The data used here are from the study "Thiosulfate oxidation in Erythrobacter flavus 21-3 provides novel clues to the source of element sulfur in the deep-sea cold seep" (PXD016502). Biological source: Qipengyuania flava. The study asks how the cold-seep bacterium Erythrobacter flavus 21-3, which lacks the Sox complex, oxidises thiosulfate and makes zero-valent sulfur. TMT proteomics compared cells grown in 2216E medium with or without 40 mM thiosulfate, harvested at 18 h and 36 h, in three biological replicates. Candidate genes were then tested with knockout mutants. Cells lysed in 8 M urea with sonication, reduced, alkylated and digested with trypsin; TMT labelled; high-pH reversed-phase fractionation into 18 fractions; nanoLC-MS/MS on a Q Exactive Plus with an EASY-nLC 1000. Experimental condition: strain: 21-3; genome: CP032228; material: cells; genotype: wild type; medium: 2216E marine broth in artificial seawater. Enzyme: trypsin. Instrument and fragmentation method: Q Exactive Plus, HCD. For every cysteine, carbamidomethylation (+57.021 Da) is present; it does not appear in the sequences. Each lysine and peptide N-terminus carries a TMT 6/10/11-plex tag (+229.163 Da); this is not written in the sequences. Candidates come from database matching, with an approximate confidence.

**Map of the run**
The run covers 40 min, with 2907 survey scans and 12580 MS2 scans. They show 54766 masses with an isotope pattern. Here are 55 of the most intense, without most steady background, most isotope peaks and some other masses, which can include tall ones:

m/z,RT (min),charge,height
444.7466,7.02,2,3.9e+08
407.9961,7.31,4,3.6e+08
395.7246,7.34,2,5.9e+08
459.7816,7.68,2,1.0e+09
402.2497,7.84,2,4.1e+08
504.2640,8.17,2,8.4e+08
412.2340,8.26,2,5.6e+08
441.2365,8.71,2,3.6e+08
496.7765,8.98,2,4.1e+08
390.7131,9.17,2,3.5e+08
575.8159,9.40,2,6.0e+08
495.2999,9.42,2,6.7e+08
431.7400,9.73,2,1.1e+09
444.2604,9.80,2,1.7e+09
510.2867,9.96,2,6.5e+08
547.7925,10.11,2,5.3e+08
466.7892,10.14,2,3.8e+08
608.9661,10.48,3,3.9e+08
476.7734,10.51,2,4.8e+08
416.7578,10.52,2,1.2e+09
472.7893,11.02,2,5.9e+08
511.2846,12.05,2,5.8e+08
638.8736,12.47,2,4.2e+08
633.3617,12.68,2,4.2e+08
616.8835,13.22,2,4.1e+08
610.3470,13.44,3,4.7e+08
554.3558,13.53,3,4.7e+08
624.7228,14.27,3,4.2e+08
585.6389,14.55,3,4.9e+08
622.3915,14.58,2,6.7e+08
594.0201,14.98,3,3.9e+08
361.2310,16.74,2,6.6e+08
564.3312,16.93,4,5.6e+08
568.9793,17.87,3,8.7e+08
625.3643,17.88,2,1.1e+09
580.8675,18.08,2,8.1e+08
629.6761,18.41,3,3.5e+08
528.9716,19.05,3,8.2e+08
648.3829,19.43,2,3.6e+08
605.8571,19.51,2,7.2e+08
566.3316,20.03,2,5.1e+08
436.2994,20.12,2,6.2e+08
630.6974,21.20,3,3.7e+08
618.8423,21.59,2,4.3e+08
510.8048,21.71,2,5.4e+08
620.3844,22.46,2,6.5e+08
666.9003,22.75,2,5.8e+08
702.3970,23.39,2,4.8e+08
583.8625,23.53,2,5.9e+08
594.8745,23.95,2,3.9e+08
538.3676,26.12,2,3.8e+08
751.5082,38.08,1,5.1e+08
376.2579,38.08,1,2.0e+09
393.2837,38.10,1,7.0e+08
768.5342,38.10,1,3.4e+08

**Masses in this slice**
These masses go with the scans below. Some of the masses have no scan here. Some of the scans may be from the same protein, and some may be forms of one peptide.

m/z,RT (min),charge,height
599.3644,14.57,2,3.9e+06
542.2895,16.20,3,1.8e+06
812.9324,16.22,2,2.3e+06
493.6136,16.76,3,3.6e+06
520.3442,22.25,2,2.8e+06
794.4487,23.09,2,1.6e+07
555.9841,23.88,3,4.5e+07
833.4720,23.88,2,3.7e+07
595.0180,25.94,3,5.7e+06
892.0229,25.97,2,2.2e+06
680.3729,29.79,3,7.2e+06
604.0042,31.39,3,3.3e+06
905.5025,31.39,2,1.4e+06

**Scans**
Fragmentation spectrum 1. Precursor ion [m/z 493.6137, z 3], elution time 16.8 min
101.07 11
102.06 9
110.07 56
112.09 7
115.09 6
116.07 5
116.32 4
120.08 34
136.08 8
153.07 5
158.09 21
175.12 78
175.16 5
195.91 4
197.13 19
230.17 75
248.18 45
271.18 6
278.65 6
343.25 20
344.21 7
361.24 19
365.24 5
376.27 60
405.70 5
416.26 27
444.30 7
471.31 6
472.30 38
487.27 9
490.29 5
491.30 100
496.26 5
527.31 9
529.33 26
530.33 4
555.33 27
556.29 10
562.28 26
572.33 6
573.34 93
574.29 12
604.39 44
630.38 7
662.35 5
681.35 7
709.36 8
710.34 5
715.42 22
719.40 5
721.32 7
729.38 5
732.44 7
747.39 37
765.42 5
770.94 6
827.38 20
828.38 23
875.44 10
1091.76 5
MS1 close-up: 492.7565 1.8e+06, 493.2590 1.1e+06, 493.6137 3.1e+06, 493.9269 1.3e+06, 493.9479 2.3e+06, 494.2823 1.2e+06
Annotated peaks: 230.17 whole tag; 376.27 y1; 604.39 y3; 747.39 b5; 555.33 b3-CH4SO; 715.42 y5-NH3; 343.25 b1; 875.44 b7; 102.06 imm E; 732.44 y5; 719.40 a5; 729.38 b5-H2O; 490.29 b2
Candidates:
  IM(+15.99)EGAAGDLK, 0.40
  IM(+15.99)EGAAGLDK, 0.05
From: Aldehyde dehydrogenase (EKJ_26160, A0A3T1CL91, Qipengyuania flava), if the peptide is right

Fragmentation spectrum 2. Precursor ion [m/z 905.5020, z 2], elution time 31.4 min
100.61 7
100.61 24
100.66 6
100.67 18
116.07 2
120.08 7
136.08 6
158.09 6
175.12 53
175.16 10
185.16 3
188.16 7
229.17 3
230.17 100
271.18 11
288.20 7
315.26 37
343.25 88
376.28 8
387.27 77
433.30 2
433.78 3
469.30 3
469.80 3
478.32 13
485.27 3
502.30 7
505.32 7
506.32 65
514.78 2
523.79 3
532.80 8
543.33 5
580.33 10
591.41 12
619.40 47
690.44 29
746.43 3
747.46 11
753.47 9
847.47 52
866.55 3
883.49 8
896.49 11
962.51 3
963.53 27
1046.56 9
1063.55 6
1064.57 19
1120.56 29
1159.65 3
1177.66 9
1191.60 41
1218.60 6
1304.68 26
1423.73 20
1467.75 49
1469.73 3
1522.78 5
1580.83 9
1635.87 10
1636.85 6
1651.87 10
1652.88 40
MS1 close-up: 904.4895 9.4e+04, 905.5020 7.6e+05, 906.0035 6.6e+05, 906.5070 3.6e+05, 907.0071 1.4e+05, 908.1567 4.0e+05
Annotated peaks: 230.17 whole tag; 343.25 b1; 387.27 y3; 506.32 b2; 175.12 y1; 847.47 y7; 1467.75 y13; 619.40 b3; 1191.60 y11; 315.26 a1; 690.44 b4; 1120.56 y10; 963.53 b7; 1304.68 y12; 1423.73 b11; 1064.57 b8; 478.32 a2; 591.41 a3; 896.49 parent-H2O++; 747.46 b5; 271.18 y2-NH3; 1635.87 b13; 1177.66 b9; 1046.56 b8-H2O; 502.30 y4; 288.20 y2; 158.09 y1-NH3; 1063.55 y9; 136.08 imm Y; 1159.65 b9-H2O; 746.43 y6; 485.27 y4-NH3; 962.51 y8
Candidates:
  LYLAGTDTIMDVIR, 0.99
From: Histidine phosphatase family protein (D0Y83_08205, A0A5P6NB58, Qipengyuania flava)

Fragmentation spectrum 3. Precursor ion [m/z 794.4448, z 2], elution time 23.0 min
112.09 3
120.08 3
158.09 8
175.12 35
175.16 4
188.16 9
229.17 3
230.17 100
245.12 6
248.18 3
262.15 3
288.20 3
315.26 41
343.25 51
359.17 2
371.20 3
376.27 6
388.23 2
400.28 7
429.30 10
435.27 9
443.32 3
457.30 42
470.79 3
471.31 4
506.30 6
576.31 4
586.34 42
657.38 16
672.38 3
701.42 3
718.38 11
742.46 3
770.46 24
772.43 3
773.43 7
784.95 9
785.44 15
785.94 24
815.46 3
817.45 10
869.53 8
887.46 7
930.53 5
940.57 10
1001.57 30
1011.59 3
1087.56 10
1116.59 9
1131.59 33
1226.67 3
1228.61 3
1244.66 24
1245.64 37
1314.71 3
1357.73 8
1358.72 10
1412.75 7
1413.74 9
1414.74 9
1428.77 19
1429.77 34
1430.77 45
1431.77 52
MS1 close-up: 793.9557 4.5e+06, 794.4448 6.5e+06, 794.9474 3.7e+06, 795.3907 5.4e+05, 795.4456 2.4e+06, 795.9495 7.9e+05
Annotated peaks: 230.17 whole tag; 343.25 b1; 457.30 b2; 315.26 a1; 1245.64 y11; 175.12 y1; 1131.59 y10; 785.94 parent-NH3++; 785.44 parent-H2O++; 1087.56 b8; 429.30 a2; 158.09 y1-NH3; 887.46 y8; 773.43 y7; 672.38 y6; 371.20 y3-NH3; 112.09 imm R-NH3; 1228.61 y11-NH3; 120.08 imm F; 1314.71 b10; 701.42 b4; 815.46 b5; 359.17 NPF internal; 388.23 y3
Candidates:
  LNPFNTGNINVR, 0.99
From: Neutral zinc metallopeptidase (EKJ_19010, A0A3T1CJ68, Qipengyuania flava)

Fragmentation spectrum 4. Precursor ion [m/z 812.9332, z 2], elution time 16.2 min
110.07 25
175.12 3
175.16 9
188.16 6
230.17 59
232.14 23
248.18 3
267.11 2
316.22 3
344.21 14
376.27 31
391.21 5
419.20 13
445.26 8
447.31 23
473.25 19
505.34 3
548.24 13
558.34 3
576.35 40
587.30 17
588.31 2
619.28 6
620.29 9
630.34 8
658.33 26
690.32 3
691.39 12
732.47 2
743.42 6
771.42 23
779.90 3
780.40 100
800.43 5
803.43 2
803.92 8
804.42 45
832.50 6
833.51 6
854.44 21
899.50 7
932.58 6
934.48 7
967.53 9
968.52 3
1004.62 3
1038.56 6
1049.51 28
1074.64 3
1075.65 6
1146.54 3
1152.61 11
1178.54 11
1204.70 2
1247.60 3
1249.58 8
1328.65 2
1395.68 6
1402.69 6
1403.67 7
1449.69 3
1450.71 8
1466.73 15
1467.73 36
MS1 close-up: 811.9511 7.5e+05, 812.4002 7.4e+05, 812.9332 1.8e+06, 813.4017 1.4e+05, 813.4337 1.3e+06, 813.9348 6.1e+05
Annotated peaks: 230.17 whole tag; 804.42 parent-NH3++; 576.35 y3; 376.27 y1; 1049.51 b7; 658.33 b4; 447.31 y2; 771.42 b5; 854.44 y5; 473.25 b2; 587.30 b3; 344.21 b1; 1178.54 b8; 1152.61 y8; 967.53 y6; 630.34 a4; 445.26 a2; 803.92 parent-H2O++; 1249.58 b9; 934.48 b6; 743.42 a5; 1038.56 y7; 316.22 a1; 558.34 y3-H2O
Candidates:
  NENALYDEAK, 0.99
From: Histidine phosphatase family protein (D0Y83_08205, A0A5P6NB58, Qipengyuania flava)

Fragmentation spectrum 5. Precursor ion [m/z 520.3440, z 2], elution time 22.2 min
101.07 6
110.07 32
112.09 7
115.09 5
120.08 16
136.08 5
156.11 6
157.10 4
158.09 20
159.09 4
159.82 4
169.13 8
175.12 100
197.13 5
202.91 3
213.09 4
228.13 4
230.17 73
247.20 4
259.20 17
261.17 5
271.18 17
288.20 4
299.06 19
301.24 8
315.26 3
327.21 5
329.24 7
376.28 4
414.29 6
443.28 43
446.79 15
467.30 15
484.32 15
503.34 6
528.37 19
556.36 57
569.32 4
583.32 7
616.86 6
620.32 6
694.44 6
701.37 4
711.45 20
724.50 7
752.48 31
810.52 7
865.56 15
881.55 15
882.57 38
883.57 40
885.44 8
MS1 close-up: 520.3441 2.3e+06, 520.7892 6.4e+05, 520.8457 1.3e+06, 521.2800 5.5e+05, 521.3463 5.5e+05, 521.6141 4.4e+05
Annotated peaks: 175.12 y1; 230.17 whole tag; 556.36 b3; 443.28 b2; 752.48 b5; 158.09 y1-NH3; 711.45 y6; 528.37 a3; 271.18 y2-NH3; 484.32 y4; 467.30 y4-NH3; 169.13 PV-CO internal; 301.24 a1; 329.24 b1; 112.09 imm R-NH3; 197.13 PV internal; 288.20 y2; 228.13 NI internal
Candidates:
  VNIPVLR, 0.98
From: MFS transporter (D0Y83_12330, A0A5P6NDD2, Qipengyuania flava)

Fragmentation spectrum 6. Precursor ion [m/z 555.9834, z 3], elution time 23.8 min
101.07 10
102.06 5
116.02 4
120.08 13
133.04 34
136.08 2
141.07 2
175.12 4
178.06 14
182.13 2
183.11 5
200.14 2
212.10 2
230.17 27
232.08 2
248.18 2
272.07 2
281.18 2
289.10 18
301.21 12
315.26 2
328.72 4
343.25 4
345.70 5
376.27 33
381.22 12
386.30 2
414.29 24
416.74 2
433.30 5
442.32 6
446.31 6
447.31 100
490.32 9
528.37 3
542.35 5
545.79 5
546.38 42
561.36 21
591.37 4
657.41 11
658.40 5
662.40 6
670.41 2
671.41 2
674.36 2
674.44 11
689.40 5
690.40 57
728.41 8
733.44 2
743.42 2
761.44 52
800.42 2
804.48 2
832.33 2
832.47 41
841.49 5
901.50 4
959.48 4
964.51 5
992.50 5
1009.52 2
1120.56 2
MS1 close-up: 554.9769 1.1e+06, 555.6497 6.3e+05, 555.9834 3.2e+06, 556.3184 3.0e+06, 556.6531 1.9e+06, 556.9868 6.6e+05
Annotated peaks: 447.31 y2; 690.40 b4; 761.44 b5; 546.38 y3; 832.47 b6; 133.04 imm C(cam); 376.27 y1; 230.17 whole tag; 414.29 b2; 561.36 b3; 289.10 CQ internal; 120.08 imm F; 301.21 b1; 657.41 y4-NH3; 674.44 y4; 101.07 imm Q; 662.40 a4; 102.06 imm E; 992.50 b7; 964.51 a7; 528.37 y3-H2O; 386.30 a2; 232.08 AC internal; 804.48 a6; 733.44 a5; 743.42 b5-H2O; 1120.56 b8
Candidates:
  AIFEAACQVAK, 0.99
From: Pyruvate, phosphate dikinase (EKJ_16880, A0A3T1CIN7, Qipengyuania flava)

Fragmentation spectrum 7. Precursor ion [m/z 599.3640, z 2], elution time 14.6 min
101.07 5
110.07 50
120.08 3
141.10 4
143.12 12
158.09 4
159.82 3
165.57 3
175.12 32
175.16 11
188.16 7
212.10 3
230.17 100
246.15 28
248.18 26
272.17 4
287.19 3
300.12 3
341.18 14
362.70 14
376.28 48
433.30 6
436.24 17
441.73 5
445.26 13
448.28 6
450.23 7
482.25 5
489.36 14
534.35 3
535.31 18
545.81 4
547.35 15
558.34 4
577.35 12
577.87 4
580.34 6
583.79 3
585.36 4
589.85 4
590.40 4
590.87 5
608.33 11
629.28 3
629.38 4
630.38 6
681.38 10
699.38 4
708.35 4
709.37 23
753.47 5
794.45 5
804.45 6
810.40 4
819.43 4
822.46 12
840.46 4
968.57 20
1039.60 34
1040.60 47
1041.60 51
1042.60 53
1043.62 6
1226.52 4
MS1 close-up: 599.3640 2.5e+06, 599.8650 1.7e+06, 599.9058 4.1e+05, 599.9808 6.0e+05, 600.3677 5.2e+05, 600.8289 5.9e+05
Annotated peaks: 230.17 whole tag; 376.28 y1; 709.37 b5; 489.36 y2; 445.26 b3; 822.46 b6; 608.33 b4; 681.38 a5; 804.45 b6-H2O; 753.47 y4; 794.45 a6; 590.40 y3; 287.19 b1
Candidates:
  GGTYTIK, 0.99
From: ATP phosphoribosyltransferase regulatory subunit (D0Y83_07265, A0A5P6NAR5, Qipengyuania flava)

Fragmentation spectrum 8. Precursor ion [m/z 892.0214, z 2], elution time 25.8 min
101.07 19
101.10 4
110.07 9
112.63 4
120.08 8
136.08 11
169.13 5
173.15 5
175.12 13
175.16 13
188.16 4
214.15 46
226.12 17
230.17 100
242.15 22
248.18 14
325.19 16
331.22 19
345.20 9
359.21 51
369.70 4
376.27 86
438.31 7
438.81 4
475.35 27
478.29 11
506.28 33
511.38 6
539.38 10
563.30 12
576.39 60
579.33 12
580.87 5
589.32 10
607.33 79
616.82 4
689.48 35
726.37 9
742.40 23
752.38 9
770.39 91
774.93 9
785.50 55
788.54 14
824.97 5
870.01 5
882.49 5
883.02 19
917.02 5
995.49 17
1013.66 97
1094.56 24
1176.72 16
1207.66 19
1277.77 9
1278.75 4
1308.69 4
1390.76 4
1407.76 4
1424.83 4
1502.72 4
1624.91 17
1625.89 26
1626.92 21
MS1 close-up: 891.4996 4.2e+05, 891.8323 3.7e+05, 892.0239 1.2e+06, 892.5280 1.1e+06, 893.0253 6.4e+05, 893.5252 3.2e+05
Annotated peaks: 230.17 whole tag; 1013.66 y7; 770.39 b4; 376.27 y1; 607.33 b3; 576.39 y3; 359.21 b1; 689.48 y4; 506.28 b2; 475.35 y2; 1094.56 b7; 742.40 a4; 1207.66 b8; 101.07 imm Q; 883.02 parent-H2O++; 331.22 a1; 226.12 PQ internal; 995.49 b6; 1176.72 y8; 325.19 PQV internal; 788.54 y5; 579.33 a3; 478.29 a2; 136.08 imm Y; 589.32 b3-H2O; 752.38 b4-H2O; 1277.77 y9; 120.08 imm F; 1407.76 b10; 1390.76 b10-NH3; 1308.69 b9; 1424.83 y10
Candidates:
  EFTYPQVITVK, 0.99
From: Aldehyde dehydrogenase (EKJ_26160, A0A3T1CL91, Qipengyuania flava)

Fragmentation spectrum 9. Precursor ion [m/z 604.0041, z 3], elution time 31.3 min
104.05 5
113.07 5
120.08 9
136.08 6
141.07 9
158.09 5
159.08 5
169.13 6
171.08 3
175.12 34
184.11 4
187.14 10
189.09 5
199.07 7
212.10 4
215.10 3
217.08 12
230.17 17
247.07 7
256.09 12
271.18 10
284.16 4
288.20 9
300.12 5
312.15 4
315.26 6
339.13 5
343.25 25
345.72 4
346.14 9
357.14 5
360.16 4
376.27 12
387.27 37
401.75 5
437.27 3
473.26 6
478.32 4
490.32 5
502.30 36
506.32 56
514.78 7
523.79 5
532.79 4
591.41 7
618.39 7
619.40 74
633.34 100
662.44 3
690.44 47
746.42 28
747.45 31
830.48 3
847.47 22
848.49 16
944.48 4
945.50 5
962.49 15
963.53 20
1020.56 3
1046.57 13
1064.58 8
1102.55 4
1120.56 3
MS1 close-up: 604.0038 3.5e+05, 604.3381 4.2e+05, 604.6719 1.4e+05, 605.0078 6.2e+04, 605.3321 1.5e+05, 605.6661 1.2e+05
The same neutral mass as scan 2, at another charge and at about the same time. Shared peaks include that scan's y1, y2, y3, y4, y6, y7, y8 and y10.
Annotated peaks: 633.34 y5; 619.40 b3; 506.32 b2; 690.44 b4; 387.27 y3; 502.30 y4; 175.12 y1; 747.45 b5; 746.42 y6; 343.25 b1; 847.47 y7; 963.53 b7; 230.17 whole tag; 962.49 y8; 1046.57 b8-H2O; 217.08 TD internal; 271.18 y2-NH3; 346.14 MDV internal; 141.07 GT-H2O internal; 288.20 y2; 1064.58 b8; 247.07 MD internal; 199.07 TD-H2O internal; 591.41 a3; 136.08 imm Y; 315.26 a1; 104.05 imm M; 158.09 y1-NH3; 159.08 GT internal; 189.09 TD-CO internal; 944.48 y8-H2O; 478.32 a2; 1102.55 y10-H2O; 360.16 IMD internal; 1120.56 y10; 662.44 a4; 215.10 DV internal
Candidates:
  LYLAGTDTIMDVIR, 0.99
From: Histidine phosphatase family protein (D0Y83_08205, A0A5P6NB58, Qipengyuania flava)

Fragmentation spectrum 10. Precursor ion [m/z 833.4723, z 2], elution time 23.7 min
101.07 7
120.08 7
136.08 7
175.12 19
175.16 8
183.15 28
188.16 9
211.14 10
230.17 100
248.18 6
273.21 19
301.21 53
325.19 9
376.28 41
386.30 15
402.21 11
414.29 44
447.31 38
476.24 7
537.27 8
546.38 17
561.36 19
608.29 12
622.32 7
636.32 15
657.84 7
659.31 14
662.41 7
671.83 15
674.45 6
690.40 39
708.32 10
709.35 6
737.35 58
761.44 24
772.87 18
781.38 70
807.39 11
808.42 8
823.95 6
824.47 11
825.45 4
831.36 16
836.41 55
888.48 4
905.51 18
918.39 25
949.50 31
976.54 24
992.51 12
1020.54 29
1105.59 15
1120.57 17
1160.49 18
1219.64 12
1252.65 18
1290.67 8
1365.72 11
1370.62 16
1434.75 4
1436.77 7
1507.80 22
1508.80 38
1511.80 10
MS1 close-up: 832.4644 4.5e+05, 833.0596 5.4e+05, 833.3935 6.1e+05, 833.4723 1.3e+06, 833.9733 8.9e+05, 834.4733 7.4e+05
The same neutral mass as scan 6, at another charge and at about the same time. Shared peaks include that scan's b4, b5, b7, b8, y1, y2, y3 and y4.
Annotated peaks: 230.17 whole tag; 301.21 b1; 414.29 b2; 376.28 y1; 690.40 b4; 447.31 y2; 761.44 b5; 976.54 y7; 561.36 b3; 273.21 a1; 905.51 y6; 1252.65 y9; 546.38 y3; 1120.57 b8; 386.30 a2; 1105.59 y8; 992.51 b7; 1219.64 b9; 824.47 parent-H2O++; 1365.72 y10; 1290.67 b10; 120.08 imm F; 101.07 imm Q; 662.41 a4; 674.45 y4; 888.48 y6-NH3
Candidates:
  AIFEAACQVAK, 0.99
From: Pyruvate, phosphate dikinase (EKJ_16880, A0A3T1CIN7, Qipengyuania flava)

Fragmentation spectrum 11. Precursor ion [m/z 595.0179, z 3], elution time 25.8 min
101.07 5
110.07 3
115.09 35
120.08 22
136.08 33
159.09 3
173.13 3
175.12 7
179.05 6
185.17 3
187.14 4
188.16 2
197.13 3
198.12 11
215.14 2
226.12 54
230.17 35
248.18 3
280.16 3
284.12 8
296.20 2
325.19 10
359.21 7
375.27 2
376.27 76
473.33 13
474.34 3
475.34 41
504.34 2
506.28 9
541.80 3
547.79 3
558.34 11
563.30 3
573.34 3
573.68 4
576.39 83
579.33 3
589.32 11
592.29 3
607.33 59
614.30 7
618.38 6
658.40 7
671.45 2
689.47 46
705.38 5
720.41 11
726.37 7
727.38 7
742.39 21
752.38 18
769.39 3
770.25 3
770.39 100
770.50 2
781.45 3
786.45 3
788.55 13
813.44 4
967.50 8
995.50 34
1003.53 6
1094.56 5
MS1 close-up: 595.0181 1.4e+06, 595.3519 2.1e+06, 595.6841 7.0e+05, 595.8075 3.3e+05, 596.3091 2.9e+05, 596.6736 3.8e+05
The same neutral mass as scan 8, in a different charge state and at about the same time. Recurring here: that scan's b4, b6, b7, y1, y2, y3, y4 and y5.
Annotated peaks: 770.39 b4; 576.39 y3; 376.27 y1; 607.33 b3; 226.12 PQ internal; 689.47 y4; 475.34 y2; 230.17 whole tag; 995.50 b6; 136.08 imm Y; 120.08 imm F; 742.39 a4; 752.38 b4-H2O; 788.55 y5; 198.12 PQ-CO internal; 589.32 b3-H2O; 325.19 PQV internal; 506.28 b2; 967.50 a6; 359.21 b1; 101.07 imm Q; 1094.56 b7; 187.14 IT-CO internal; 197.13 IT-H2O internal; 579.33 a3; 215.14 IT internal
Candidates:
  EFTYPQVITVK, 0.99
From: Aldehyde dehydrogenase (EKJ_26160, A0A3T1CL91, Qipengyuania flava)

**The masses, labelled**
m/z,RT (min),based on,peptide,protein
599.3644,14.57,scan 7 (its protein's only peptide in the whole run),GGTYTIK,ATP phosphoribosyltransferase regulatory subunit (A0A5P6NAR5) (rests on one peptide)
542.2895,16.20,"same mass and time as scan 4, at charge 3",NENALYDEAK,Histidine phosphatase family protein (A0A5P6NB58)
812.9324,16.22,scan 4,NENALYDEAK,Histidine phosphatase family protein (A0A5P6NB58)
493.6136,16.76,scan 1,IM(+15.99)EGAAGDLK (only a guess),"Aldehyde dehydrogenase (A0A3T1CL91), if the peptide is right"
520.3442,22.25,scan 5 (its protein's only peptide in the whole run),VNIPVLR,MFS transporter (A0A5P6NDD2) (rests on one peptide)
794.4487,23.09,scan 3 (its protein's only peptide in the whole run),LNPFNTGNINVR,Neutral zinc metallopeptidase (A0A3T1CJ68) (rests on one peptide)
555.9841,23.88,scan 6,AIFEAACQVAK,"Pyruvate, phosphate dikinase (A0A3T1CIN7)"
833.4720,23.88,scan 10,AIFEAACQVAK,"Pyruvate, phosphate dikinase (A0A3T1CIN7)"
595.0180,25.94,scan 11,EFTYPQVITVK,Aldehyde dehydrogenase (A0A3T1CL91)
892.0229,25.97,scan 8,EFTYPQVITVK,Aldehyde dehydrogenase (A0A3T1CL91)
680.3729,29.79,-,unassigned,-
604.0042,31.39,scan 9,LYLAGTDTIMDVIR,Histidine phosphatase family protein (A0A5P6NB58)
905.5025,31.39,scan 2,LYLAGTDTIMDVIR,Histidine phosphatase family protein (A0A5P6NB58)

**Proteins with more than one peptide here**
- Scans 2, 4 and 9: 2 peptides of Histidine phosphatase family protein (D0Y83_08205, A0A5P6NB58, Qipengyuania flava). These scans cover residues 78-91 and 121-130 of its 175 residues.